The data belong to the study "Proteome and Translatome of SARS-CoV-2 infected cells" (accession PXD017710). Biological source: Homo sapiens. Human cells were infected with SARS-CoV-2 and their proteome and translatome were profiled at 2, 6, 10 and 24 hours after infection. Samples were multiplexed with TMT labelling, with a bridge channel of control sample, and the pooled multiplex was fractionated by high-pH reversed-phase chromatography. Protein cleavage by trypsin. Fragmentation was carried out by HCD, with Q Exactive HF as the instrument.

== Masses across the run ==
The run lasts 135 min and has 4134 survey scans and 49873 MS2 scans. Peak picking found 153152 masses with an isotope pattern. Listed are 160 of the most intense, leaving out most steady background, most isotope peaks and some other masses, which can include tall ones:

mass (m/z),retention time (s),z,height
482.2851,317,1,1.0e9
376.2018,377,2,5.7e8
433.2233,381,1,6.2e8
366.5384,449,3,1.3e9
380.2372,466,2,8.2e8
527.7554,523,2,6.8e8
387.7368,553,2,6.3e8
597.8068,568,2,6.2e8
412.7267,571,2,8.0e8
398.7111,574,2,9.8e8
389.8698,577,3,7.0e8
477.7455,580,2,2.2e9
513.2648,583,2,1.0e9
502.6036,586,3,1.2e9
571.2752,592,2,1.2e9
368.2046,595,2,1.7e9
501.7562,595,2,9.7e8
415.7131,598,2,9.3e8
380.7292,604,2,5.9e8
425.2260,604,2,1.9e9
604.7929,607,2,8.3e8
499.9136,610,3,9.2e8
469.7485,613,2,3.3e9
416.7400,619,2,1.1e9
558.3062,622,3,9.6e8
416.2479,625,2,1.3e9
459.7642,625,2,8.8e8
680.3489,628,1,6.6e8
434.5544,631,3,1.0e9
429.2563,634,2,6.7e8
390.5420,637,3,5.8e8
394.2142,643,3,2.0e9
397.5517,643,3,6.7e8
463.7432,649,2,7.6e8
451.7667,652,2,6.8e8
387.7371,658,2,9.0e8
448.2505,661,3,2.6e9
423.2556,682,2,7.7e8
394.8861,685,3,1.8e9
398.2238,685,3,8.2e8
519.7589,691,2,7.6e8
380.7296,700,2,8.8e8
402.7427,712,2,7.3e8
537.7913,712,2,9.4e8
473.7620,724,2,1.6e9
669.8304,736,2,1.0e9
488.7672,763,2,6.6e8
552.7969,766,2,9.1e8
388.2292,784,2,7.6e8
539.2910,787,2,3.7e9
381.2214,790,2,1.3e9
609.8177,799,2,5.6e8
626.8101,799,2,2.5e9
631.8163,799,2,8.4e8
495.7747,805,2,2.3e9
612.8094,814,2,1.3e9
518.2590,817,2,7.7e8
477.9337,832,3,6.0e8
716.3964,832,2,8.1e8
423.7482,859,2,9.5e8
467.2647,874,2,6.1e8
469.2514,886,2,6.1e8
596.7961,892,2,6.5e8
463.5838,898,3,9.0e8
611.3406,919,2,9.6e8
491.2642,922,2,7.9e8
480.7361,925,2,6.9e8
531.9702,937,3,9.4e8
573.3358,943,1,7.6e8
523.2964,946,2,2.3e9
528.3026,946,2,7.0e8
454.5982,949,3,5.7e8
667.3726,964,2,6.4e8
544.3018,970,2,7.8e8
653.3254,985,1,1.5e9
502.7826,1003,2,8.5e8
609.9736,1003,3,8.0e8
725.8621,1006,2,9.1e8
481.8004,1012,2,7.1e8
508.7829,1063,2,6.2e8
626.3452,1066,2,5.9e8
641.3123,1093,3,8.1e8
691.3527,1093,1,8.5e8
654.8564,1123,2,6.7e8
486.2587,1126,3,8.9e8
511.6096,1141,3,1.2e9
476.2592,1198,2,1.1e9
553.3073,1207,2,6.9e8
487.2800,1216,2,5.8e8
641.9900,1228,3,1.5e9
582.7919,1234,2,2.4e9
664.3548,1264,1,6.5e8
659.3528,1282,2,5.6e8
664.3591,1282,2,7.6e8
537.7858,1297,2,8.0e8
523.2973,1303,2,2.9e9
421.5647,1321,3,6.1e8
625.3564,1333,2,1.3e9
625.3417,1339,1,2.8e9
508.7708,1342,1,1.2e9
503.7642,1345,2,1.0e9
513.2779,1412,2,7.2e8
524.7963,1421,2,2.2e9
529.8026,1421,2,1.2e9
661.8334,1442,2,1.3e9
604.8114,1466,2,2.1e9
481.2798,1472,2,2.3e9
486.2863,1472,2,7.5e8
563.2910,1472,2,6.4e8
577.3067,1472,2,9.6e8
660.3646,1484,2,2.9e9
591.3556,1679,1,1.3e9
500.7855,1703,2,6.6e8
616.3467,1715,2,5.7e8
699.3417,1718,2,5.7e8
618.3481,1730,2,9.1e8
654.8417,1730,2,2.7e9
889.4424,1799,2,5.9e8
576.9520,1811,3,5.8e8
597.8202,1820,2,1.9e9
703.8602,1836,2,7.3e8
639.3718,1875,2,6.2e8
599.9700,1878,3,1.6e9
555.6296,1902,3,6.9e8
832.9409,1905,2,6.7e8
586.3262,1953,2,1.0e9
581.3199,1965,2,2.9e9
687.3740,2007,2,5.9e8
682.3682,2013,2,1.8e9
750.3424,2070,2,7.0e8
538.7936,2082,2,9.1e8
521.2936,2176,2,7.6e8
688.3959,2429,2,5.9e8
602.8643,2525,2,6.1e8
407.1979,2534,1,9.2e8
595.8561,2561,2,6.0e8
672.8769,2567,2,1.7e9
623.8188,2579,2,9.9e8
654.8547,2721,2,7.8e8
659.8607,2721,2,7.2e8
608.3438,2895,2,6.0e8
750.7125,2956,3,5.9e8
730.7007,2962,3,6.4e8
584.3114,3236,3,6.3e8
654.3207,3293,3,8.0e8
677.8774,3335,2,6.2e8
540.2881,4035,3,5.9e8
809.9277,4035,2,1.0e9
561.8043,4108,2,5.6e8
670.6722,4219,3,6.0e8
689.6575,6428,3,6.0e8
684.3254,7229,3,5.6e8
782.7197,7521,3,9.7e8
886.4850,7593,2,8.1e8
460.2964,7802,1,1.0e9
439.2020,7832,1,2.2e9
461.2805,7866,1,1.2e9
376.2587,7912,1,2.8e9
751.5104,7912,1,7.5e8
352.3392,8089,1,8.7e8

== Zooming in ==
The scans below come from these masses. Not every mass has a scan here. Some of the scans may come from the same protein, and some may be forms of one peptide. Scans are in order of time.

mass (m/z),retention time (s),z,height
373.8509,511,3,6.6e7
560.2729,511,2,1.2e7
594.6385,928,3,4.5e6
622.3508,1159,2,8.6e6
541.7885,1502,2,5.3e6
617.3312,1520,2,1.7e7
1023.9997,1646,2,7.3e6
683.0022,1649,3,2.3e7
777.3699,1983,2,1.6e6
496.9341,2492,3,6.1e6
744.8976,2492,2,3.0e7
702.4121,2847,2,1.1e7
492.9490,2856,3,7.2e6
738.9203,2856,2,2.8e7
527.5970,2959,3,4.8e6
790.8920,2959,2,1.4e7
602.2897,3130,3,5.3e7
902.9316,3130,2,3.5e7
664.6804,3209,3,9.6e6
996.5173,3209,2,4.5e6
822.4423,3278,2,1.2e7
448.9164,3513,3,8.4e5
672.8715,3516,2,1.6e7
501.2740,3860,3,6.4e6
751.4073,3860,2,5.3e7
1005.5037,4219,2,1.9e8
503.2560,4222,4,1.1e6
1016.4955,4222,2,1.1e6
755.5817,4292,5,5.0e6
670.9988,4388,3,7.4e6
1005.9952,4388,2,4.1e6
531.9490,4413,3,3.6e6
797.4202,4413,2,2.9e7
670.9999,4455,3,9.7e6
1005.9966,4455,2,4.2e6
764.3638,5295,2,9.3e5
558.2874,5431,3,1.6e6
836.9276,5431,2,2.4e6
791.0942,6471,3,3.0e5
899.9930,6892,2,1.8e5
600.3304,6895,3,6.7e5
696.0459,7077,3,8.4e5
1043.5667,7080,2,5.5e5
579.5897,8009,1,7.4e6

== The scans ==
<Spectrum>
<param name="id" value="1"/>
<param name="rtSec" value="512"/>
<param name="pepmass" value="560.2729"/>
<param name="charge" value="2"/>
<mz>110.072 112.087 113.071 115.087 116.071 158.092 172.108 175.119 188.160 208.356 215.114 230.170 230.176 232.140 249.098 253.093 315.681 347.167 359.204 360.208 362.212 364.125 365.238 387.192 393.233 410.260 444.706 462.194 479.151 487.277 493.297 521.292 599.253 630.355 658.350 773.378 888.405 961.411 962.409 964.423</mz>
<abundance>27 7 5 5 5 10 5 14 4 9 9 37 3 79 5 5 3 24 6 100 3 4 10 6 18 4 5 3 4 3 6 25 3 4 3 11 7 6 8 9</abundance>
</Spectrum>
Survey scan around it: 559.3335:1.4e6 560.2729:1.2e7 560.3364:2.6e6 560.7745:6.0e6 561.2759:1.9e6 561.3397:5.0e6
Peptide: (tmt)-YQHDDGR (prob. 0.99)
From: Glia maturation factor beta (GMFB, P60983)
Peak assignments:
  232.14 y2
  230.17 whole tag
  110.07 imm H
  521.29 b2
  347.17 y3
  393.23 b1
  175.12 y1
  773.38 b4
  158.09 y1-NH3
  365.24 a1
  215.11 y2-NH3
  888.41 b5
  112.09 imm R-NH3
  493.30 a2
  387.19 b4 2+
  253.09 int HD
  444.71 b5 2+
  630.36 a3
  658.35 b3
  462.19 y4
  599.25 y5

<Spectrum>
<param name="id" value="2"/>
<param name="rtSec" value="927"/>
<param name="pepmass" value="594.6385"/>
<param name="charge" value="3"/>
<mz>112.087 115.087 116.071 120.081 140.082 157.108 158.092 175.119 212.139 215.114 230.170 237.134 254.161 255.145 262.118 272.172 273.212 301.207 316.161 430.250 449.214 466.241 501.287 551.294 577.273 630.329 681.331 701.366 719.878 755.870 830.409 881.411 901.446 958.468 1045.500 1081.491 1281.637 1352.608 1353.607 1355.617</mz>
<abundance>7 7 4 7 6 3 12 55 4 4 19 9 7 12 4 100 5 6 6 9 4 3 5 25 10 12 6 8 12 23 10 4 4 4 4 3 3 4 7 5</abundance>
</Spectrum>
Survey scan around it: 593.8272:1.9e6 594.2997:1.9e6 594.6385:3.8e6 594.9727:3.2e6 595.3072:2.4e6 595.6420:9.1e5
Peptide: (tmt)-AEAEAEAGSPRPDPR (prob. 0.99)
From: Epiplakin (EPPK1, P58107)
Peak assignments:
  272.17 y2
  175.12 y1
  755.87 b13 2+
  230.17 whole tag
  630.33 b4
  158.09 y1-NH3
  255.15 y2-NH3
  830.41 b6
  430.25 b2
  701.37 b5
  112.09 imm R-NH3
  254.16 y2-H2O
  301.21 b1
  273.21 a1
  501.29 b3
  958.47 b8
  901.45 b7
  1045.50 b9
  157.11 y1-H2O
  466.24 y4-H2O

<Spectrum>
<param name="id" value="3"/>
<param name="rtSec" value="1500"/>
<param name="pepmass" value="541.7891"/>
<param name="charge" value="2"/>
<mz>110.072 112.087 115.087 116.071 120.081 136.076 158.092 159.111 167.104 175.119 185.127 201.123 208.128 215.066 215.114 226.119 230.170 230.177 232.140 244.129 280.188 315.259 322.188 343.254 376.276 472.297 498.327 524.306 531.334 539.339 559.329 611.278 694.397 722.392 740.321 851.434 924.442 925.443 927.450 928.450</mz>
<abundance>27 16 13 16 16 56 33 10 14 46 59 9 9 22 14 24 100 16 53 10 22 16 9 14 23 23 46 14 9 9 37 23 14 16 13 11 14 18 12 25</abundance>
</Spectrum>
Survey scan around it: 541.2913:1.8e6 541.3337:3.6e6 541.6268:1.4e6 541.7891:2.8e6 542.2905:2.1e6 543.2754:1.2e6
Peptide: (tmt)-IESYEGR (prob. 0.99)
From: STARD3 N-terminal-like protein (STARD3NL, O95772)
Peak assignments:
  230.17 whole tag
  136.08 imm Y
  232.14 y2
  175.12 y1
  559.33 b3
  158.09 y1-NH3
  472.30 b2
  611.28 y5
  315.26 a1
  112.09 imm R-NH3
  722.39 b4
  694.40 a4
  343.25 b1
  215.11 y2-NH3
  740.32 y6
  851.43 b5
  531.33 a3

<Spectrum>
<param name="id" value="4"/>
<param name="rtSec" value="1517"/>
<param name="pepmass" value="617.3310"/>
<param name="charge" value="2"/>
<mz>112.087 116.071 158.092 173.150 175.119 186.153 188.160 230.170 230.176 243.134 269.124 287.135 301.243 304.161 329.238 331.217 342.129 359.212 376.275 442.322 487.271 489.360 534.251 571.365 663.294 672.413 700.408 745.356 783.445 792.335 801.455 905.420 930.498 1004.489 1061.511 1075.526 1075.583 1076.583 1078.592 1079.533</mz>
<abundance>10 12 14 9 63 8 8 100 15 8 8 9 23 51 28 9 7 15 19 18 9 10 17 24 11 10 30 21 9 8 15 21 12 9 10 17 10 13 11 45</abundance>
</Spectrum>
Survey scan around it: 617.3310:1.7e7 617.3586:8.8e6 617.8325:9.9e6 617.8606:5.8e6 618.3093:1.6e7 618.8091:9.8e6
Peptide: (tmt)-VIEETEER (prob. 0.99)
From: Epiplakin (EPPK1, P58107)
Peak assignments:
  230.17 whole tag
  175.12 y1
  304.16 y2
  700.41 b4
  329.24 b1
  571.37 b3
  301.24 a1
  905.42 y7
  442.32 b2
  534.25 y4
  801.46 b5
  158.09 y1-NH3
  930.50 b6
  663.29 y5
  672.41 a4
  112.09 imm R-NH3
  783.45 b5-H2O
  287.14 y2-NH3
  792.34 y6
  243.13 int IE

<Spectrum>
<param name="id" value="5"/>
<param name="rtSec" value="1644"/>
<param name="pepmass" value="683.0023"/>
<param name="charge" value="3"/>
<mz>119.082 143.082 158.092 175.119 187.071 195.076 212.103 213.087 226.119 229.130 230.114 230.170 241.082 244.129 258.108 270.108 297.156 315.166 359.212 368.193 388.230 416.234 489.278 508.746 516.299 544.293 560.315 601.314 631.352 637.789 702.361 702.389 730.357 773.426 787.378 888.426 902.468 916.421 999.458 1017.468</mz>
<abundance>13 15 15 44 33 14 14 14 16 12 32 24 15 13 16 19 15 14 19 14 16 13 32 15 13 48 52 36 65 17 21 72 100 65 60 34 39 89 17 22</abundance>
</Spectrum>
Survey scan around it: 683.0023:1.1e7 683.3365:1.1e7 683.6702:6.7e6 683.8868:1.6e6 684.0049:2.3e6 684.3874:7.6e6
Peptide: (tmt)-EGQGEGETQEAAAATAAAR (prob. 0.99)
From: Epiplakin (EPPK1, P58107)
Peak assignments:
  730.36 b5
  916.42 b7
  702.39 y8
  773.43 y9
  631.35 y7
  787.38 b6
  560.32 y6
  544.29 b3
  175.12 y1
  902.47 y10
  601.31 b4
  888.43 a7
  187.07 int GE
  230.11 int TQ
  489.28 y5
  230.17 whole tag
  1017.47 b8
  702.36 a5
  359.21 b1
  999.46 b8-H2O
  388.23 y4
  258.11 int QE
  226.12 int AAT-H2O
  158.09 y1-NH3
  143.08 int AA
  212.10 int TQ-H2O
  315.17 int AAAT
  516.30 a3
  416.23 b2
  244.13 int AAT
  229.13 y2-NH3

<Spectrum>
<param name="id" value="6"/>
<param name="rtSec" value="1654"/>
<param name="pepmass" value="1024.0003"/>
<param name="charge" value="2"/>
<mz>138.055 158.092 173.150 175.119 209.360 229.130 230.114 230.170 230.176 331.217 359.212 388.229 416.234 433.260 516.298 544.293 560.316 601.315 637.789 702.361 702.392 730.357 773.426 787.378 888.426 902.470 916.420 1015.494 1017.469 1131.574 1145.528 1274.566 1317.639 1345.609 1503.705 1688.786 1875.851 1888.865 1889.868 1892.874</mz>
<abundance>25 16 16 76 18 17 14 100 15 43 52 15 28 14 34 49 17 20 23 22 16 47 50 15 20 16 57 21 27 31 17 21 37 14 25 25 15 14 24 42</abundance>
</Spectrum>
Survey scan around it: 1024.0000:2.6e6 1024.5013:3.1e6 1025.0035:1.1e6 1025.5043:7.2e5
The same neutral mass as scan 5, at another charge and at about the same time. The peaks in common include that scan's b7, b8, y1, y4, y6, y8, y9 and y10.
Peptide: (tmt)-EGQGEGETQEAAAATAAAR (prob. 0.99)
From: Epiplakin (EPPK1, P58107)
Peak assignments:
  230.17 whole tag
  175.12 y1
  916.42 b7
  359.21 b1
  773.43 y9
  544.29 b3
  730.36 b5
  331.22 a1
  1317.64 y14
  516.30 a3
  1131.57 y12
  416.23 b2
  1017.47 b8
  1503.71 y16
  1688.79 y18
  702.36 a5
  1015.49 p-NH3 2+
  1274.57 b10
  888.43 a7
  601.32 b4
  1145.53 b9
  560.32 y6
  229.13 y2-NH3
  902.47 y10
  702.39 y8
  158.09 y1-NH3
  787.38 b6
  388.23 y4
  230.11 int TQ
  1345.61 b11

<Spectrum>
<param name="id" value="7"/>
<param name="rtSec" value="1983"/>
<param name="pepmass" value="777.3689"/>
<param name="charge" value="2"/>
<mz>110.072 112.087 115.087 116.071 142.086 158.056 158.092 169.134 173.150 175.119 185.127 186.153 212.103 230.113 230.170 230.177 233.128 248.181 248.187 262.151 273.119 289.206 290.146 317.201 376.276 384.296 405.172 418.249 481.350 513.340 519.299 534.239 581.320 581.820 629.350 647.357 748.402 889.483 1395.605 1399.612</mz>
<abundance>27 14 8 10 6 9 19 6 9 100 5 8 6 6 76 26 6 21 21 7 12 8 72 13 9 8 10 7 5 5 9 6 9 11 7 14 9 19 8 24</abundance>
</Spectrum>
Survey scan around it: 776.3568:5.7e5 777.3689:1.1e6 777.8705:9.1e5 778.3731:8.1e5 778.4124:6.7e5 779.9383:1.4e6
Peptide: (tmt)-STTQELMEDDR (prob. 0.99)
From: Epiplakin (EPPK1, P58107)
Peak assignments:
  175.12 y1
  230.17 whole tag
  290.15 y2
  158.09 y1-NH3
  889.48 b6
  112.09 imm R-NH3
  647.36 b4
  317.20 b1
  273.12 y2-NH3
  405.17 y3
  519.30 b3
  289.21 a1
  418.25 b2
  629.35 b4-H2O
  212.10 int TQ-H2O
  230.11 int TQ

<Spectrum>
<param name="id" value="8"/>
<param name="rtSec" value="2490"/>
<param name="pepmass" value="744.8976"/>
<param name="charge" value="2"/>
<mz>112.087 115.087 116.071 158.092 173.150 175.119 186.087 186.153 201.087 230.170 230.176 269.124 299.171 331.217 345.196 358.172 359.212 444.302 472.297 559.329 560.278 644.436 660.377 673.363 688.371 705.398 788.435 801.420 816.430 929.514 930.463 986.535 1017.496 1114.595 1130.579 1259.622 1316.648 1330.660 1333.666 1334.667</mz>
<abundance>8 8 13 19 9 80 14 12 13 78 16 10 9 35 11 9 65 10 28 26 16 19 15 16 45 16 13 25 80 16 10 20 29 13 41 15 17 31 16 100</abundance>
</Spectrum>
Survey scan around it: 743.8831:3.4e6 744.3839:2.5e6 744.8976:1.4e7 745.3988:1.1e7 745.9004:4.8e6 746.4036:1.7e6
Peptide: (tmt)-ELSEQLGQAER (prob. 0.99)
From: Epiplakin (EPPK1, P58107)
Peak assignments:
  175.12 y1
  816.43 b5
  230.17 whole tag
  359.21 b1
  688.37 b4
  1130.58 y10
  331.22 a1
  1017.50 y9
  472.30 b2
  559.33 b3
  801.42 y7
  986.54 b7
  158.09 y1-NH3
  929.51 b6
  673.36 y6
  560.28 y5
  660.38 a4
  186.09 int GQ
  788.44 a5
  201.09 int AE
  1114.60 b8
  444.30 a2
  930.46 y8
  358.17 y3-NH3
  299.17 int QLG
  112.09 imm R-NH3

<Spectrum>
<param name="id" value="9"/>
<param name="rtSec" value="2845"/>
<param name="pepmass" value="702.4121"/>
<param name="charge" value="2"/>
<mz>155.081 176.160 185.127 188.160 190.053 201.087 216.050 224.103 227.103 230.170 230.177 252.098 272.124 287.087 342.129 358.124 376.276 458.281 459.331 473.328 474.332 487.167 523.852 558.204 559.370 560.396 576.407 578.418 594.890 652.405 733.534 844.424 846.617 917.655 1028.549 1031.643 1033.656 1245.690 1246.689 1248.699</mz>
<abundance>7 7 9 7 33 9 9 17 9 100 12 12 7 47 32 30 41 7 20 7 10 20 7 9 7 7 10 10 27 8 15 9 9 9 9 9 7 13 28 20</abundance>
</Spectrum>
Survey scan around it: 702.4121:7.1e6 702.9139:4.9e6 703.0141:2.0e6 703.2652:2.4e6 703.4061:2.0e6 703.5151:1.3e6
Peptide: (tmt)-EQIEDLAK(tmt) (prob. 0.85)
From: Armadillo repeat-containing protein 3 (ARMC3, Q5W041)
Peak assignments:
  230.17 whole tag
  376.28 y1
  844.42 b5
  1028.55 b7
  560.40 y3

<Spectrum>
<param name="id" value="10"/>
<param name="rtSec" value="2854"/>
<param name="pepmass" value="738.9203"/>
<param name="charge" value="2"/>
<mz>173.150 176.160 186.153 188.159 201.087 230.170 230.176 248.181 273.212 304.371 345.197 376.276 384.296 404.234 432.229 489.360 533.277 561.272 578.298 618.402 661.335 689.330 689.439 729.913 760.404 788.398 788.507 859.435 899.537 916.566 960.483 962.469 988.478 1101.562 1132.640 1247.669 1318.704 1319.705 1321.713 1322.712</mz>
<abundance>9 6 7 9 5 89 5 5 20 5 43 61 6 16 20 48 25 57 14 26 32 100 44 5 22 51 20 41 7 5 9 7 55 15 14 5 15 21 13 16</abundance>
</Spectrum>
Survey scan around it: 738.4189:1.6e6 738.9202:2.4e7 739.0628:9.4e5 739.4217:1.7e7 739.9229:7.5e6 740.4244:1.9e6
Peptide: (tmt)-DSEQVAELK(tmt) (prob. 0.99)
From: General vesicular transport factor p115 (USO1, O60763)
Peak assignments:
  689.33 b4
  230.17 whole tag
  376.28 y1
  561.27 b3
  988.48 b7
  788.40 b5
  489.36 y2
  689.44 y4
  345.20 b1
  859.44 b6
  661.34 a4
  618.40 y3
  533.28 a3
  760.40 a5
  788.51 y5
  432.23 b2
  404.23 a2
  1101.56 b8
  1132.64 y8
  960.48 a7
  899.54 y6-NH3
  916.57 y6
  729.91 p-H2O 2+
  201.09 int AE

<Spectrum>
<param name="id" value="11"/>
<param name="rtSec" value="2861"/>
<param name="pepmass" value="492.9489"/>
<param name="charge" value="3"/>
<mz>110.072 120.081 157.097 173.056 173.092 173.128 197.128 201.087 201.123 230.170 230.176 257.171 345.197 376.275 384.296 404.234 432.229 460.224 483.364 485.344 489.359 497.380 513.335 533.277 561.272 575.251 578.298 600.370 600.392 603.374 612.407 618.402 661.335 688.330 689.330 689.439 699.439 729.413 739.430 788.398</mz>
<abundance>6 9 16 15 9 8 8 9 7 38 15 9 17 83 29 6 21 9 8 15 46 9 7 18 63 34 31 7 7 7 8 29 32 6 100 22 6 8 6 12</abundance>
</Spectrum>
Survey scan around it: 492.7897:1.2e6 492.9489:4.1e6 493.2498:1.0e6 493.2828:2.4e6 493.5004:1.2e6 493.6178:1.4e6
Same neutral mass as scan 10, in a different charge state and at about the same time. Shared peaks include that scan's b2, b3, b4, b5, y1, y2, y3 and y4.
Peptide: (tmt)-DSEQVAELK(tmt) (prob. 0.99)
From: General vesicular transport factor p115 (USO1, O60763)
Peak assignments:
  689.33 b4
  376.28 y1
  561.27 b3
  489.36 y2
  230.17 whole tag
  661.34 a4
  618.40 y3
  689.44 y4
  432.23 b2
  533.28 a3
  345.20 b1
  788.40 b5
  201.09 int AE
  173.09 int AE-CO
  600.39 y3-H2O
  404.23 a2

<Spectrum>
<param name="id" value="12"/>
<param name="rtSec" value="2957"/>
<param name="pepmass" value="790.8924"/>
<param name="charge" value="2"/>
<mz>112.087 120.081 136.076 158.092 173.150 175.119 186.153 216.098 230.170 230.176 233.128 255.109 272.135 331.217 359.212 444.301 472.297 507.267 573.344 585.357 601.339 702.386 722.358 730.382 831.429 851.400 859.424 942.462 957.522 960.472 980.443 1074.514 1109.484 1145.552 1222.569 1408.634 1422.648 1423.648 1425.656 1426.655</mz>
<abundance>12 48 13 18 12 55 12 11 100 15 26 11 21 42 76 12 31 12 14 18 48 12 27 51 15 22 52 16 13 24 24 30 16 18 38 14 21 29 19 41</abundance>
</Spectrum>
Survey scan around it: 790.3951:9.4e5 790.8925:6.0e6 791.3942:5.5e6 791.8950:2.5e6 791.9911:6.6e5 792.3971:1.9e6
Peptide: (tmt)-ELEEETNAFNR (prob. 0.99)
From: Septin-8 (SEPTIN8, Q92599)
Peak assignments:
  230.17 whole tag
  359.21 b1
  175.12 y1
  859.42 b5
  730.38 b4
  120.08 imm F
  601.34 b3
  331.22 a1
  1222.57 y10
  472.30 b2
  1074.51 b7
  722.36 y6
  980.44 y8
  960.47 b6
  851.40 y7
  272.14 y2-NH3
  158.09 y1-NH3
  1145.55 b8
  1109.48 y9
  942.46 b6-H2O
  831.43 a5
  573.34 a3
  112.09 imm R-NH3
  444.30 a2
  507.27 y4
  702.39 a4
  216.10 int TN

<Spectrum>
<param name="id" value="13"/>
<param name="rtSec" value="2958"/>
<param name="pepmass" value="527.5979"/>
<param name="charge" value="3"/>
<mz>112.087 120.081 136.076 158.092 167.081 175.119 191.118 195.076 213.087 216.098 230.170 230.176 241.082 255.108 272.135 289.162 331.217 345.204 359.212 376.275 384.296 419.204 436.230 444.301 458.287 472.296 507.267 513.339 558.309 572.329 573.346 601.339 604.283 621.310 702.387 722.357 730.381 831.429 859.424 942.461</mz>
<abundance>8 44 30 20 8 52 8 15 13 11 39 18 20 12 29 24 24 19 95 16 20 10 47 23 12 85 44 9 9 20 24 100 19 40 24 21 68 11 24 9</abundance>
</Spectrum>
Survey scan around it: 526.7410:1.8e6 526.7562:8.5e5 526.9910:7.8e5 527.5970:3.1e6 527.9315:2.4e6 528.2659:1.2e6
The same neutral mass as scan 12, in a different charge state and at about the same time. The peaks in common include scan 12's b1, b2, b3, b4, b5, y1, y4 and y6.
Peptide: (tmt)-ELEEETNAFNR (prob. 0.99)
From: Septin-8 (SEPTIN8, Q92599)
Peak assignments:
  601.34 b3
  359.21 b1
  472.30 b2
  730.38 b4
  175.12 y1
  436.23 y3
  120.08 imm F
  507.27 y4
  621.31 y5
  230.17 whole tag
  272.14 y2-NH3
  289.16 y2
  573.35 a3
  331.22 a1
  702.39 a4
  859.42 b5
  444.30 a2
  722.36 y6
  158.09 y1-NH3
  604.28 y5-NH3
  831.43 a5
  216.10 int TN
  419.20 y3-NH3
  942.46 b6-H2O
  112.09 imm R-NH3

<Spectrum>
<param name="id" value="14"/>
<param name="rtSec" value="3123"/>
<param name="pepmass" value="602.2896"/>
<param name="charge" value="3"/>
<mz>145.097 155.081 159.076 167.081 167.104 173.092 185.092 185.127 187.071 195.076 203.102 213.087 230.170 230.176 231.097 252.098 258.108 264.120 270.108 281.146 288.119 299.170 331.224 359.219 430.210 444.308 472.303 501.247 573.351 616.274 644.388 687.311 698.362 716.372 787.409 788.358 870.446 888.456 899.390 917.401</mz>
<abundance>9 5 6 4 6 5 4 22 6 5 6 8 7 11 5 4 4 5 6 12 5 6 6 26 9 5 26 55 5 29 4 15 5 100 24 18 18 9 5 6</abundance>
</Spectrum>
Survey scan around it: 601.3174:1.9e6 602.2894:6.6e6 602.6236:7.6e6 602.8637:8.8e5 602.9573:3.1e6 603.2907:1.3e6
Peptide: (tmt)-EGQ(deam)GEGETQEAAAAAR (prob. 0.55)
From: Epiplakin (EPPK1, P58107), if the peptide is right
Peak assignments:
  359.22 b1
  787.41 y8
  870.45 y9-H2O
  788.36 b6
  888.46 y9
  230.17 whole tag
  331.22 a1
  917.40 b7
  270.11 int GET-H2O
  288.12 int GET
  899.39 b7-H2O

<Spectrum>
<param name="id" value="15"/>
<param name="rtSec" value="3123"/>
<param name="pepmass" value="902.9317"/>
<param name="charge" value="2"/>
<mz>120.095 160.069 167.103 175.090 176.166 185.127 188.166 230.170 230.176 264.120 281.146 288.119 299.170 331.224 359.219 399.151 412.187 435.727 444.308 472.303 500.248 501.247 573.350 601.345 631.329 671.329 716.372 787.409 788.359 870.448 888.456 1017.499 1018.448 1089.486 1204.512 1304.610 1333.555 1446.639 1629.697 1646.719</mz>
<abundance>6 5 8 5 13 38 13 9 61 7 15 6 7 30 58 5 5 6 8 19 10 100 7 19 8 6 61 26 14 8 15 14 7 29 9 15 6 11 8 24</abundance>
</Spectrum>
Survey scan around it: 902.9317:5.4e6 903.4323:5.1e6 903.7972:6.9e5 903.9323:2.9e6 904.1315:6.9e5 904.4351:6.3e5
Peptide: (tmt)-EGQ(deam)GEGETQEAAAAAR (prob. 0.45)
From: Epiplakin (EPPK1, P58107), if the peptide is right
Peak assignments:
  359.22 b1
  331.22 a1
  787.41 y8
  888.46 y9
  1017.50 y10
  788.36 b6
  1446.64 y15
  500.25 y10-H2O 2+
  230.17 whole tag
  870.45 y9-H2O
  1018.45 b8
  288.12 int GET
  435.73 y9-H2O 2+

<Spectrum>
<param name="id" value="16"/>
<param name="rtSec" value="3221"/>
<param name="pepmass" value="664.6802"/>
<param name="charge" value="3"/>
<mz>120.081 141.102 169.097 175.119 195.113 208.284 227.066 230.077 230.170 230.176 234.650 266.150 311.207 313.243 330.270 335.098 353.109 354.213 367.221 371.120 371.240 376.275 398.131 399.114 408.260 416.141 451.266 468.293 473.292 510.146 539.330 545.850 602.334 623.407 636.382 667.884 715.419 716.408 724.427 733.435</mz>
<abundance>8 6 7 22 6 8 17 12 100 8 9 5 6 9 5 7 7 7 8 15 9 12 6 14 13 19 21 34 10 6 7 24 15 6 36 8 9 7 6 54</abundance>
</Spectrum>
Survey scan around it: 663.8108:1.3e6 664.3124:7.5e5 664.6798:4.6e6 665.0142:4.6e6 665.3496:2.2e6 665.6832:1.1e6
Peptide: (ac)-SDNGELEDK(tmt)PPAPPVR (prob. 0.99)
From: Serine/threonine-protein kinase PAK 2 (PAK2, Q13177)
Peak assignments:
  230.17 whole tag
  733.44 y7
  636.38 y6
  468.29 y4
  545.85 y8 2+
  175.12 y1
  451.27 y4-NH3
  416.14 b4
  227.07 b2-H2O
  602.33 int EDK(tmt)
  399.11 b4-NH3
  230.08 int DN
  473.29 int DK(tmt)
  234.65 y4 2+
  371.24 y3
  715.42 y11-H2O 2+
  667.88 y10 2+
  367.22 y7 2+
  354.21 y3-NH3
  539.33 y5
  716.41 y7-NH3
  169.10 int PA
  724.43 y11 2+
  398.13 b4-H2O
  623.41 int K(tmt)PPA
  141.10 int PA-CO
  195.11 int PP
  266.15 int PPA

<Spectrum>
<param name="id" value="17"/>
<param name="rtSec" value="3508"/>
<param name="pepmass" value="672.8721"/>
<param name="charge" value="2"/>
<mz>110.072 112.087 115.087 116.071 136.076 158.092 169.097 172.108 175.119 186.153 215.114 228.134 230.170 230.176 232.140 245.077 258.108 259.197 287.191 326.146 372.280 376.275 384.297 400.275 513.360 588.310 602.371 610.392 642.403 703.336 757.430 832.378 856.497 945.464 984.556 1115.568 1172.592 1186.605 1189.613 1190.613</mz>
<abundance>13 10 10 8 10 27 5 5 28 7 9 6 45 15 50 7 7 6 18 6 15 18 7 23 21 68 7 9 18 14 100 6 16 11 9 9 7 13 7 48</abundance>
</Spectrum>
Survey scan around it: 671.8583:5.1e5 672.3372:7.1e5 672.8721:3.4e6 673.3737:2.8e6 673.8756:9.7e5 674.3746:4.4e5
Peptide: (tmt)-GLLEDVQEGR (prob. 0.99)
From: Epiplakin (EPPK1, P58107)
Peak assignments:
  757.43 b5
  588.31 y5
  232.14 y2
  230.17 whole tag
  175.12 y1
  158.09 y1-NH3
  400.28 b2
  513.36 b3
  287.19 b1
  642.40 b4
  856.50 b6
  372.28 a2
  703.34 y6
  945.46 y8
  112.09 imm R-NH3
  215.11 y2-NH3
  984.56 b7
  258.11 int QE
  245.08 int ED
  228.13 int VQ
  832.38 y7
  259.20 a1

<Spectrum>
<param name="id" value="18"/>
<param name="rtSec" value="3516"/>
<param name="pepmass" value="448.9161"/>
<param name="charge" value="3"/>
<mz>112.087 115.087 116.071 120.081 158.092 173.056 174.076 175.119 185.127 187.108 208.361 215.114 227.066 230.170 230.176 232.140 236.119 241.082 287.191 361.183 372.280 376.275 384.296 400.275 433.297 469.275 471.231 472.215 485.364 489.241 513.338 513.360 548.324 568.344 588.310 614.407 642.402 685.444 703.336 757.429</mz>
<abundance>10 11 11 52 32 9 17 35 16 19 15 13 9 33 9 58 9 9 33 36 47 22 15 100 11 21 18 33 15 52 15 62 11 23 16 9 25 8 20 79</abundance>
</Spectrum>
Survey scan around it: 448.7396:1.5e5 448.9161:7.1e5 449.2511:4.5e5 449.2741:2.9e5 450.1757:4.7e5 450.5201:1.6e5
The same neutral mass as scan 17, at another charge and at about the same time. The peaks in common include scan 17's b2, b3, b4, b5, y1, y2, y5 and y6.
Peptide: (tmt)-GLLEDVQEGR (prob. 0.99)
From: Epiplakin (EPPK1, P58107)
Peak assignments:
  400.28 b2
  757.43 b5
  513.36 b3
  232.14 y2
  489.24 y4
  372.28 a2
  361.18 y3
  175.12 y1
  230.17 whole tag
  287.19 b1
  472.22 y4-NH3
  158.09 y1-NH3
  642.40 b4
  703.34 y6
  471.23 y4-H2O
  588.31 y5
  485.36 a3
  215.11 y2-NH3
  112.09 imm R-NH3
  614.41 a4
  236.12 y4-H2O 2+

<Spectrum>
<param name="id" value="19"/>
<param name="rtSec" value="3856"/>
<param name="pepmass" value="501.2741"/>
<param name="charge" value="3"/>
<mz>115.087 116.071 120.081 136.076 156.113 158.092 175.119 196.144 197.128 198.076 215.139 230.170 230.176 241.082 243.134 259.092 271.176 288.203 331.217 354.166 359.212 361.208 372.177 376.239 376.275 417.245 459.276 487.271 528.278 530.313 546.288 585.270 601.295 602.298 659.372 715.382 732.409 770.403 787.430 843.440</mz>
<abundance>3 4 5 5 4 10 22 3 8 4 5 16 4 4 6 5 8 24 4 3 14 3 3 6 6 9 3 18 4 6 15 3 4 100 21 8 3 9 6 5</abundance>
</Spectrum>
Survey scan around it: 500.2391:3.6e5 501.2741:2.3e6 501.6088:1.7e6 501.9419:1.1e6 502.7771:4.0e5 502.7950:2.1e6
Peptide: (tmt)-EQDLQLEELR (prob. 0.99)
From: General vesicular transport factor p115 (USO1, O60763)
Peak assignments:
  602.30 b3
  288.20 y2
  175.12 y1
  659.37 y5
  487.27 b2
  230.17 whole tag
  546.29 y4
  359.21 b1
  158.09 y1-NH3
  417.25 y3
  770.40 y6-NH3
  715.38 b4
  271.18 y2-NH3
  787.43 y6
  243.13 int LE
  215.14 int LE-CO
  259.09 int EE
  843.44 b5
  528.28 y4-H2O
  331.22 a1
  241.08 int EE-H2O
  459.28 a2
  372.18 int LEE
  585.27 b3-NH3
  354.17 int LEE-H2O

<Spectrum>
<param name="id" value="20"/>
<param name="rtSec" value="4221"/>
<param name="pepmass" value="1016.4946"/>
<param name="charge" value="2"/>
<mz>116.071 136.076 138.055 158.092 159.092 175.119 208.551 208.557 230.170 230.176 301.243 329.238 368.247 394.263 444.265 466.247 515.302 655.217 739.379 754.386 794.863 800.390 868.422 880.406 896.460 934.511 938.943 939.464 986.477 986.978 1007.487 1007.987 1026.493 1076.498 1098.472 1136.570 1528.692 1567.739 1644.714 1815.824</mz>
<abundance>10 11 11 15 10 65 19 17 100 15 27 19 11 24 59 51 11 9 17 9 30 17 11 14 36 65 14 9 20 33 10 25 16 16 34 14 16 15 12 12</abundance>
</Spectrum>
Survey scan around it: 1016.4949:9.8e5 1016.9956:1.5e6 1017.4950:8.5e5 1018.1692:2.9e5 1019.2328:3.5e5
Peptide: (tmt)-VDATEESDLAQQYGVR, carrying a sodium ion in place of a proton (+21.982 Da) at an undetermined site (prob. 0.40)
From: Protein disulfide-isomerase (P4HB, P07237), if the peptide is right
Peak assignments:
  230.17 whole tag
  175.12 y1
  934.51 y8
  444.27 b2
  1098.47 b8
  794.86 y14 2+
  301.24 a1
  1007.99 p-NH3 2+
  329.24 b1
  158.09 y1-NH3
  1136.57 y10
  136.08 imm Y
  515.30 b3
  1007.49 p-H2O 2+

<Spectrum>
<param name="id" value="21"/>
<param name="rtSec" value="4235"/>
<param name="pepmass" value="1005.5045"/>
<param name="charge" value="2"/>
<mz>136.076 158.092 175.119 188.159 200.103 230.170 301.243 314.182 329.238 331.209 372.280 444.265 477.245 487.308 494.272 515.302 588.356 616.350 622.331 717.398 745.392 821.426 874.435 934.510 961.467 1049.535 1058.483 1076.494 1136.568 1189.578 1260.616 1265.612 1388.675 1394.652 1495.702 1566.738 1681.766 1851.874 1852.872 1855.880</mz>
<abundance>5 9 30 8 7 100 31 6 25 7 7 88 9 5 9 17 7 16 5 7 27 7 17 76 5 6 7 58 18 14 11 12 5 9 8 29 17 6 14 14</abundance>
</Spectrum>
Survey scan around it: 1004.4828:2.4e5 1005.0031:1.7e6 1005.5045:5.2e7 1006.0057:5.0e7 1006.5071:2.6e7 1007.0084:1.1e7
Peptide: (tmt)-VDATEESDLAQQYGVR (prob. 0.99)
From: Protein disulfide-isomerase (P4HB, P07237)
Peak assignments:
  230.17 whole tag
  444.27 b2
  934.51 y8
  1076.49 b8
  301.24 a1
  175.12 y1
  1566.74 y14
  745.39 b5
  329.24 b1
  1136.57 y10
  515.30 b3
  874.44 b6
  1681.77 y15
  616.35 b4
  1189.58 b9
  1265.61 y11
  1260.62 b10
  158.09 y1-NH3
  1394.65 y12
  494.27 y4
  477.25 y4-NH3
  1495.70 y13
  1058.48 b8-H2O
  717.40 a5
  821.43 y7
  331.21 y3
  588.36 a4
  200.10 int AQ
  314.18 y3-NH3
  1049.54 y9
  136.08 imm Y
  487.31 a3
  961.47 b7
  1388.68 b11
  622.33 y5

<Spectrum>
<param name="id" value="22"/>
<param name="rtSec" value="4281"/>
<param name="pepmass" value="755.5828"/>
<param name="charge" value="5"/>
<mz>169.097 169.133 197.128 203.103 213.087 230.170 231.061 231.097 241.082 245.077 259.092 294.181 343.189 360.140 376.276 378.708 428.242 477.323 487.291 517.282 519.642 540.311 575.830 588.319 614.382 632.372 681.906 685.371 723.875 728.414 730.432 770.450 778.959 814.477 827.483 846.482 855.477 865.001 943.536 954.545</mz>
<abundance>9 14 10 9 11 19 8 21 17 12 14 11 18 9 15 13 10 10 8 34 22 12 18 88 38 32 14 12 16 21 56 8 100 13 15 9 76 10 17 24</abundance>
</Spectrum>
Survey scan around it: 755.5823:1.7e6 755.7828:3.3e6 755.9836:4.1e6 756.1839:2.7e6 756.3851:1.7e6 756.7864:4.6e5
Peptide: (tmt)-GTEAPAVVTEEEDDDEETAPPVIAPRPDHTK(tmt) (prob. 0.99)
From: Serine/threonine-protein kinase PAK 2 (PAK2, Q13177)
Peak assignments:
  778.96 y12 2+
  588.32 b4
  855.48 b7
  730.43 y11 2+
  614.38 y3
  517.28 b3
  632.37 y9 2+
  954.55 b8
  519.64 y12 3+
  231.10 int TE
  230.17 whole tag
  575.83 y8 2+
  241.08 int EE-H2O
  827.48 a7
  376.28 y1
  681.91 y10 2+
  169.13 int PV-CO
  259.09 int EE
  814.48 y13 2+
  540.31 y7 2+
  245.08 int ED
  685.37 b5
  213.09 int PD
  294.18 int PPV
  865.00 y14 2+
  477.32 y2
  197.13 int PV
  203.10 int TE-CO
  360.14 int TEE
  169.10 int AP
  770.45 y12-NH3 2+
  487.29 y11 3+
  231.06 int DD

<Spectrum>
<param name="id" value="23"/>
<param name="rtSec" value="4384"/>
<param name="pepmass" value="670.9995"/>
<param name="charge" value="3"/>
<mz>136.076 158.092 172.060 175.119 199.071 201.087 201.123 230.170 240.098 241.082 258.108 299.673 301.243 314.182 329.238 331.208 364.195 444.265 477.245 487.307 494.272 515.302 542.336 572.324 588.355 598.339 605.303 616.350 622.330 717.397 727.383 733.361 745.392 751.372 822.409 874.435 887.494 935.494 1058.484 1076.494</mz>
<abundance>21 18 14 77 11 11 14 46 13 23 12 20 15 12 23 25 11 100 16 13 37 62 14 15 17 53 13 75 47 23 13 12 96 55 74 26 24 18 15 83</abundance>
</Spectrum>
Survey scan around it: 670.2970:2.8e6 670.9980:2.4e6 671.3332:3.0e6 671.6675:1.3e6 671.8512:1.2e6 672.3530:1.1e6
Relative to scan 21, the neutral mass is about 0.98 Da heavier. Shared peaks include scan 21's b4, b5, b6, b8, y1, y3, y4 and y5. Moved by the same mass: that scan's y7 to 822.41, y8 to 935.49.
Peptide: (tmt)-VDATEESDLAQ(deam)QYGVR (prob. 0.98)
From: Protein disulfide-isomerase (P4HB, P07237)
Peak assignments:
  444.27 b2
  745.39 b5
  1076.49 b8
  175.12 y1
  616.35 b4
  822.41 y7
  515.30 b3
  751.37 y6
  598.34 b4-H2O
  622.33 y5
  230.17 whole tag
  494.27 y4
  874.44 b6
  331.21 y3
  329.24 b1
  717.40 a5
  136.08 imm Y
  935.49 y8
  158.09 y1-NH3
  588.36 a4
  477.25 y4-NH3
  301.24 a1
  1058.48 b8-H2O
  605.30 y5-NH3
  487.31 a3
  727.38 b5-H2O
  314.18 y3-NH3
  258.11 int Q(deam)Q
  201.09 int AQ(deam)

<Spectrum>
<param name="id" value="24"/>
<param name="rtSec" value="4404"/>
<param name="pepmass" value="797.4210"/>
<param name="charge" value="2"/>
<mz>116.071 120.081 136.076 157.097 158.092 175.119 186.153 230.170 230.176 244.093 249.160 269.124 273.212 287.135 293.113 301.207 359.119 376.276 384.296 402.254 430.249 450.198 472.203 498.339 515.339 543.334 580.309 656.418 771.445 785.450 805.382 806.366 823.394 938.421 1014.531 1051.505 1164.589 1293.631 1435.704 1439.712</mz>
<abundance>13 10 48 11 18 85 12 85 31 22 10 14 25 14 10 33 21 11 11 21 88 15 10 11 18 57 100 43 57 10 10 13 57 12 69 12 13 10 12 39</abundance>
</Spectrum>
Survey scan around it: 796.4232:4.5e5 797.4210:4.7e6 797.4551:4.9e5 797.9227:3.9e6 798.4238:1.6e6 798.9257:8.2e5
Peptide: (tmt)-AEIIDQDLYER (prob. 0.99)
From: Epiplakin (EPPK1, P58107)
Peak assignments:
  580.31 y4
  430.25 b2
  175.12 y1
  230.17 whole tag
  1014.53 b7
  543.33 b3
  823.39 y6
  771.45 b5
  136.08 imm Y
  656.42 b4
  301.21 b1
  273.21 a1
  244.09 int DQ
  359.12 int DQD
  402.25 a2
  158.09 y1-NH3
  515.34 a3
  450.20 y3-NH3
  287.14 y2-NH3
  1164.59 y9
  806.37 y6-NH3
  1051.51 y8
  938.42 y7
  472.20 int IDQD
  293.11 int YE
  1293.63 y10
  805.38 y6-H2O

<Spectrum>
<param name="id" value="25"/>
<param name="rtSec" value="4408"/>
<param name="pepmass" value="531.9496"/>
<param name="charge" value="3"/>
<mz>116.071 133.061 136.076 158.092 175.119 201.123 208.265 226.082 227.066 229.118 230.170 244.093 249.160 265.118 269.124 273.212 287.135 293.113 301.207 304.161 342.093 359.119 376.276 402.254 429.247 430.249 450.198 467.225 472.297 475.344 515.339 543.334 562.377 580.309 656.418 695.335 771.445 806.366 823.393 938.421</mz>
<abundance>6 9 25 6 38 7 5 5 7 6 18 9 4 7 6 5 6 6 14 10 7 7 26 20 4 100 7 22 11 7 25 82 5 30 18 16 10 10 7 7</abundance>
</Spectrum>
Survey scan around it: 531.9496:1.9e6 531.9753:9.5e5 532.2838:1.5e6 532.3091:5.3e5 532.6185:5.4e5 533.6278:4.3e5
Same neutral mass as scan 24, in a different charge state and at about the same time. The peaks in common include scan 24's b2, b3, b4, b5, y1, y4, y6 and y7.
Peptide: (tmt)-AEIIDQDLYER (prob. 0.99)
From: Epiplakin (EPPK1, P58107)
Peak assignments:
  430.25 b2
  543.33 b3
  175.12 y1
  580.31 y4
  136.08 imm Y
  515.34 a3
  467.23 y3
  402.25 a2
  656.42 b4
  230.17 whole tag
  695.34 y5
  301.21 b1
  806.37 y6-NH3
  304.16 y2
  771.45 b5
  244.09 int DQ
  938.42 y7
  359.12 int DQD
  823.39 y6
  450.20 y3-NH3
  265.12 int YE-CO
  201.12 int ID-CO
  158.09 y1-NH3
  293.11 int YE
  229.12 int ID
  287.14 y2-NH3
  273.21 a1

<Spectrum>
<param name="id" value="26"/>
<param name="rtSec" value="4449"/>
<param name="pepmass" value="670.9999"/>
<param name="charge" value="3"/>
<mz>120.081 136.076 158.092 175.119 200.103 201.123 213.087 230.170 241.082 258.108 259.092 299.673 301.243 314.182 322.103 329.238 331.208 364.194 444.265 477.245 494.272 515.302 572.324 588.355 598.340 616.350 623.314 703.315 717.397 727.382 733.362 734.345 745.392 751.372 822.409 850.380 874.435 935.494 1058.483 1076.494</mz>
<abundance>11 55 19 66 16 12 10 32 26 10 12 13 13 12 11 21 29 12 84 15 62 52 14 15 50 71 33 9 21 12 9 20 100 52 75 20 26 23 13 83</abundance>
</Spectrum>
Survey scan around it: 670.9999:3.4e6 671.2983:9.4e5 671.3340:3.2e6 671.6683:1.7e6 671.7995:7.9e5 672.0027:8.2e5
The same precursor as scan 23. A modification may sit on another residue here, which would move the fragments between the two sites. Shared peaks include scan 23's b6, b8, y1, y3, y4, y6, y7 and y8.
Peptide: (tmt)-VDATEESDLAQQ(deam)YGVR (prob. 0.98)
From: Protein disulfide-isomerase (P4HB, P07237)
Peak assignments:
  745.39 b5
  444.27 b2
  1076.49 b8
  822.41 y7
  616.35 b4
  175.12 y1
  494.27 y4
  136.08 imm Y
  515.30 b3
  751.37 y6
  598.34 b4-H2O
  623.31 y5
  230.17 whole tag
  331.21 y3
  241.08 int EE-H2O
  874.44 b6
  935.49 y8
  329.24 b1
  717.40 a5
  734.35 y6-NH3
  158.09 y1-NH3
  200.10 int AQ
  477.25 y4-NH3
  588.36 a4
  301.24 a1
  1058.48 b8-H2O
  259.09 int EE
  314.18 y3-NH3
  727.38 b5-H2O
  258.11 int QQ(deam)

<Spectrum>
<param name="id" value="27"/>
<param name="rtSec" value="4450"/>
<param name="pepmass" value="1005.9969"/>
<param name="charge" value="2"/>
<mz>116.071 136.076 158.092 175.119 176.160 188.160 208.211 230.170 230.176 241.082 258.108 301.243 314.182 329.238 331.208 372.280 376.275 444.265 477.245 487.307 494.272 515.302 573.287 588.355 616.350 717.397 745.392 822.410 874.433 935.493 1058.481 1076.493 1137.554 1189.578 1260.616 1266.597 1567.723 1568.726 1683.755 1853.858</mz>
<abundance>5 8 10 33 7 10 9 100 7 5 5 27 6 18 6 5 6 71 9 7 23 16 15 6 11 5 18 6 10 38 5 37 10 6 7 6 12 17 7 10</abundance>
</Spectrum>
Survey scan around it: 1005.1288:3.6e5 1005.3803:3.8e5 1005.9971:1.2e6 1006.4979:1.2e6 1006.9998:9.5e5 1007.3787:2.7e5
Same neutral mass as scan 26, in a different charge state and at about the same time. The peaks in common include scan 26's b5, b6, b8, y1, y3, y4, y7 and y8.
Peptide: (tmt)-VDATEESDLAQQ(deam)YGVR (prob. 0.70) or (tmt)-VDATEESDLAQ(deam)QYGVR (prob. 0.30)
From: Protein disulfide-isomerase (P4HB, P07237)
Peak assignments (first sequence):
  230.17 whole tag
  444.27 b2
  935.49 y8
  1076.49 b8
  175.12 y1
  301.24 a1
  494.27 y4
  329.24 b1
  745.39 b5
  1568.73 y14 isotope
  515.30 b3
  1567.72 y14
  616.35 b4
  874.43 b6
  1137.55 y10
  158.09 y1-NH3
  477.25 y4-NH3
  136.08 imm Y
  1260.62 b10
  487.31 a3
  1189.58 b9
  822.41 y7
  314.18 y3-NH3
  331.21 y3
  588.36 a4
  1266.60 y11
  717.40 a5
  258.11 int QQ(deam)
  1058.48 b8-H2O

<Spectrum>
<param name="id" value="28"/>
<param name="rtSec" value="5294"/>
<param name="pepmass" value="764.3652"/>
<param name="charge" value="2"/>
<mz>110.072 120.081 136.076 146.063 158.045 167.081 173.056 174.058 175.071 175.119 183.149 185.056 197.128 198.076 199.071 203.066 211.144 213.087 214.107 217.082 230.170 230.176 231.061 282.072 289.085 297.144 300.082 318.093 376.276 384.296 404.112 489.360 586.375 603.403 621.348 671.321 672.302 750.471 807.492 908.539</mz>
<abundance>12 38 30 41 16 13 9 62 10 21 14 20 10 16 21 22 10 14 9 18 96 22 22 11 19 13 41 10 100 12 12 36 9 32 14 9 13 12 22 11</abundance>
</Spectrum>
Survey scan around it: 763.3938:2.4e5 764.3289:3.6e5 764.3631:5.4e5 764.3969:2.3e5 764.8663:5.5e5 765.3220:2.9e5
Peptide: (ac)-MDDSETGFNLK(tmt) (prob. 0.99)
From: Ceramide-1-phosphate transfer protein (CPTP, Q5TA50)
Peak assignments:
  376.28 y1
  230.17 whole tag
  174.06 b1
  146.06 a1
  300.08 int DDS-H2O
  120.08 imm F
  489.36 y2
  603.40 y3
  203.07 int DS
  231.06 int DD
  807.49 y5
  199.07 int SE-H2O
  185.06 int DS-H2O
  289.09 b2
  217.08 int SE
  750.47 y4
  404.11 b3
  908.54 y6
  318.09 int DDS
  175.07 int DS-CO
  586.38 y3-NH3

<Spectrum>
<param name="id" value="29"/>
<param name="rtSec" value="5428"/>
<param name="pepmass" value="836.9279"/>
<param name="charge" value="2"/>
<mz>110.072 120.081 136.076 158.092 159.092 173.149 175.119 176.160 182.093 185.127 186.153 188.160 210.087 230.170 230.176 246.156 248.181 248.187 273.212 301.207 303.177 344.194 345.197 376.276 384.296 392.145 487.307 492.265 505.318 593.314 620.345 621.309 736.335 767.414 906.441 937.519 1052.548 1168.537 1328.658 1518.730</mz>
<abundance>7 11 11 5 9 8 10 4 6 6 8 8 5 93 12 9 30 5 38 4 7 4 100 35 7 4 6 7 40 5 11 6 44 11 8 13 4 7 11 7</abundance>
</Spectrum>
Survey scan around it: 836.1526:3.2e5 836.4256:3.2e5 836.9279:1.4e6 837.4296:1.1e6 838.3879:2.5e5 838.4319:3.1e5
Peptide: (tmt)-N(deam)FEDVAFDEK(tmt) (prob. 0.99)
From: Protein disulfide-isomerase (P4HB, P07237)
Peak assignments:
  345.20 b1
  230.17 whole tag
  736.34 b4
  505.32 y2
  376.28 y1
  937.52 y6
  120.08 imm F
  620.35 y3
  1328.66 y9
  767.41 y4
  906.44 b6
  492.27 b2
  1168.54 b8
  487.31 y2-H2O
  621.31 b3
  593.31 a3
  1052.55 y7
  392.15 int FED

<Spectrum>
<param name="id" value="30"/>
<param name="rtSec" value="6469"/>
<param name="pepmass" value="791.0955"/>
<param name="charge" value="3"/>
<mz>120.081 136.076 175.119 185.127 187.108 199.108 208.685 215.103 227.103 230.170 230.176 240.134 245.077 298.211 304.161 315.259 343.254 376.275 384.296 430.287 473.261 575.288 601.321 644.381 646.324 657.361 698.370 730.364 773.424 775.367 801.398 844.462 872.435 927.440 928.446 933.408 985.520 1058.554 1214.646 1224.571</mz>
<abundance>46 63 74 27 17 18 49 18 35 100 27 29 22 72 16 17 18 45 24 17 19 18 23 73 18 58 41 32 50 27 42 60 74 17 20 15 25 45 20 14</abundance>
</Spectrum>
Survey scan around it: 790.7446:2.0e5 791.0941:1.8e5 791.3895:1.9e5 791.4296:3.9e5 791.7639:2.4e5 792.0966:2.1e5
Peptide: (tmt)-LSVDEAVDVGLVNEELRER (prob. 0.99)
From: Epiplakin (EPPK1, P58107)
Peak assignments:
  230.17 whole tag
  175.12 y1
  644.38 b4
  844.46 b6
  657.36 y11 2+
  773.42 b5
  1058.55 b8
  1214.65 b10
  928.45 y7-NH3
  343.25 b1
  315.26 a1
  430.29 b2
  304.16 y2

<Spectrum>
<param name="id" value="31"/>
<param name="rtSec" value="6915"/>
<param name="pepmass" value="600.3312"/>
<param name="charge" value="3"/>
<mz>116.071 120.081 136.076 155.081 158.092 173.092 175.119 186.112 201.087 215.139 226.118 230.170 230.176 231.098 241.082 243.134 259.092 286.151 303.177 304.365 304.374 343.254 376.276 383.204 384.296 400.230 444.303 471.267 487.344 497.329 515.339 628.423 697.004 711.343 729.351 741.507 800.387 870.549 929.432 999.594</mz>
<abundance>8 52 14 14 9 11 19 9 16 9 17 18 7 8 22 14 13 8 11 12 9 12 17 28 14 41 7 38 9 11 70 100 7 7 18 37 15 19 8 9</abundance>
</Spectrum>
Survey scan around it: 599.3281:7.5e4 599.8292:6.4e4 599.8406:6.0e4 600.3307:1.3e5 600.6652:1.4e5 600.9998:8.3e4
Peptide: (tmt)-LTAIIEEAEEAPGAR (prob. 0.99)
From: Epiplakin (EPPK1, P58107)
Peak assignments:
  628.42 b4
  515.34 b3
  400.23 y4
  471.27 y5
  741.51 b5
  383.20 y4-NH3
  241.08 int EE-H2O
  175.12 y1
  870.55 b6
  729.35 y7
  230.17 whole tag
  226.12 int APG
  201.09 int EA
  800.39 y8
  155.08 int PG
  243.13 int IE
  259.09 int EE
  343.25 b1
  303.18 y3
  173.09 int TA
  497.33 b3-H2O
  487.34 a3
  999.59 b7
  158.09 y1-NH3
  215.14 int IE-CO
  286.15 y3-NH3
  231.10 int EE-CO
  929.43 y9
  711.34 y7-H2O
  444.30 b2

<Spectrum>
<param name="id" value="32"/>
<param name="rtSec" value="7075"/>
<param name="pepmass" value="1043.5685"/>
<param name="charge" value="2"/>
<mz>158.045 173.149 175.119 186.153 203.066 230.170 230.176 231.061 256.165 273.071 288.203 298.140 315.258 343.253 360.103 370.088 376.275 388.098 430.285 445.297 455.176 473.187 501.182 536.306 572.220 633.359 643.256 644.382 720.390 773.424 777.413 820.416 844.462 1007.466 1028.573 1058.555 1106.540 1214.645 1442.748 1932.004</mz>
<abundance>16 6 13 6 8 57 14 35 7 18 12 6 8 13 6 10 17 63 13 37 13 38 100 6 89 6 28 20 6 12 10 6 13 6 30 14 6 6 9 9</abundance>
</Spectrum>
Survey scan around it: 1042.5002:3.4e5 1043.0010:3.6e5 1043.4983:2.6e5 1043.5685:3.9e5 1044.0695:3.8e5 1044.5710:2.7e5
Relative to scan 30, this peptide measures about 285.14 Da lighter. The peaks in common include scan 30's b1, b2, b4, b5, b6, b8, b10 and y1.
Peptide: (tmt)-LSVDEAVDVGLVNEELR (prob. 0.99)
From: Epiplakin (EPPK1, P58107)
Peak assignments:
  230.17 whole tag
  1028.57 y9
  644.38 b4
  1058.56 b8
  343.25 b1
  430.29 b2
  175.12 y1
  844.46 b6
  288.20 y2
  773.42 b5
  1442.75 y13
  315.26 a1
  820.42 y15-NH3 2+
  1214.65 b10

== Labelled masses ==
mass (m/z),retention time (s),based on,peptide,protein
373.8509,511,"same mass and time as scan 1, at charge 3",(tmt)-YQHDDGR,GMFB
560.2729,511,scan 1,(tmt)-YQHDDGR,GMFB
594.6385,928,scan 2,(tmt)-AEAEAEAGSPRPDPR,EPPK1
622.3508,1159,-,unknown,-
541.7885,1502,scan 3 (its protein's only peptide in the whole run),(tmt)-IESYEGR,STARD3NL (rests on one peptide)
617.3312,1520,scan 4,(tmt)-VIEETEER,EPPK1
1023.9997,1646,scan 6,(tmt)-EGQGEGETQEAAAATAAAR,EPPK1
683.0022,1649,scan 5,(tmt)-EGQGEGETQEAAAATAAAR,EPPK1
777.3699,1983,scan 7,(tmt)-STTQELMEDDR,EPPK1
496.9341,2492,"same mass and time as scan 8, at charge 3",(tmt)-ELSEQLGQAER,EPPK1
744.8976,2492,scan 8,(tmt)-ELSEQLGQAER,EPPK1
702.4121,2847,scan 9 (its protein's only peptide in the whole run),(tmt)-EQIEDLAK(tmt),ARMC3 (rests on one peptide)
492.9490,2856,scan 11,(tmt)-DSEQVAELK(tmt),USO1
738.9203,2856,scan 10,(tmt)-DSEQVAELK(tmt),USO1
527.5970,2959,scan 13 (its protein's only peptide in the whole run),(tmt)-ELEEETNAFNR,SEPTIN8 (rests on one peptide)
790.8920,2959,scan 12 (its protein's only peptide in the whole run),(tmt)-ELEEETNAFNR,SEPTIN8 (rests on one peptide)
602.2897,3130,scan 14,(tmt)-EGQ(deam)GEGETQEAAAAAR (uncertain),"EPPK1, if the peptide is right"
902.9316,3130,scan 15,(tmt)-EGQ(deam)GEGETQEAAAAAR (only a guess),"EPPK1, if the peptide is right"
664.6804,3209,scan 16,(ac)-SDNGELEDK(tmt)PPAPPVR,PAK2
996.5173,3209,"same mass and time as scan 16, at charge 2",(ac)-SDNGELEDK(tmt)PPAPPVR,PAK2
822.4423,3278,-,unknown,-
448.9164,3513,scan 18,(tmt)-GLLEDVQEGR,EPPK1
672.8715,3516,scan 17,(tmt)-GLLEDVQEGR,EPPK1
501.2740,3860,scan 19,(tmt)-EQDLQLEELR,USO1
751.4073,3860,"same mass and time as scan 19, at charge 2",(tmt)-EQDLQLEELR,USO1
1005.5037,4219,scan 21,(tmt)-VDATEESDLAQQYGVR,P4HB
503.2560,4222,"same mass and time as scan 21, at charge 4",(tmt)-VDATEESDLAQQYGVR,P4HB
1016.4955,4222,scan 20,"(tmt)-VDATEESDLAQQYGVR, carrying a sodium ion in place of a proton (+21.982 Da) at an undetermined site (only a guess)","P4HB, if the peptide is right"
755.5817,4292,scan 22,(tmt)-GTEAPAVVTEEEDDDEETAPPVIAPRPDHTK(tmt),PAK2
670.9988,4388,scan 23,(tmt)-VDATEESDLAQ(deam)QYGVR,P4HB
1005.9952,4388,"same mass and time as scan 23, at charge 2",(tmt)-VDATEESDLAQ(deam)QYGVR,P4HB
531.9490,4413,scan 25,(tmt)-AEIIDQDLYER,EPPK1
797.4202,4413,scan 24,(tmt)-AEIIDQDLYER,EPPK1
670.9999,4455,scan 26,(tmt)-VDATEESDLAQQ(deam)YGVR,P4HB
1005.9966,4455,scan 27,(tmt)-VDATEESDLAQQ(deam)YGVR (site uncertain),P4HB
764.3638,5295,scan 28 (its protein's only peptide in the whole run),(ac)-MDDSETGFNLK(tmt),CPTP (rests on one peptide)
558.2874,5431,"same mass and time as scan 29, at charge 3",(tmt)-N(deam)FEDVAFDEK(tmt),P4HB
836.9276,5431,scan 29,(tmt)-N(deam)FEDVAFDEK(tmt),P4HB
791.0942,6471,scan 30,(tmt)-LSVDEAVDVGLVNEELRER,EPPK1
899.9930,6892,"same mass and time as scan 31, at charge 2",(tmt)-LTAIIEEAEEAPGAR,EPPK1
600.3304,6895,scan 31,(tmt)-LTAIIEEAEEAPGAR,EPPK1
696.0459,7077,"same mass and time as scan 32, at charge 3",(tmt)-LSVDEAVDVGLVNEELR,EPPK1
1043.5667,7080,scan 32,(tmt)-LSVDEAVDVGLVNEELR,EPPK1
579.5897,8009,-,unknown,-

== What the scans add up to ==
- Scans 2, 4, 5, 6, 7, 8, 17, 18, 24, 25, 30, 31 and 32: 10 peptides of Epiplakin (EPPK1, P58107). These scans cover residues 575-585, 1160-1169, 1312-1322, 1949-1967, 2205-2215, 2571-2585, 2697-2704, 3681-3699 and 4637-4651 of its 5088 residues. Scans 14 and 15 may belong here too.
- Scans 10, 11 and 19: 2 peptides of General vesicular transport factor p115 (USO1, O60763). These scans cover residues 661-670 and 783-791 of its 962 residues.
- Scans 16 and 22: 2 peptides of Serine/threonine-protein kinase PAK 2 (PAK2, Q13177). These scans cover residues 2-17 and 161-191 of its 524 residues.
- Scans 21, 23, 26, 27 and 29: 2 peptides of Protein disulfide-isomerase (P4HB, P07237). These scans cover residues 82-97 and 376-385 of its 508 residues. Scan 20 may belong here too.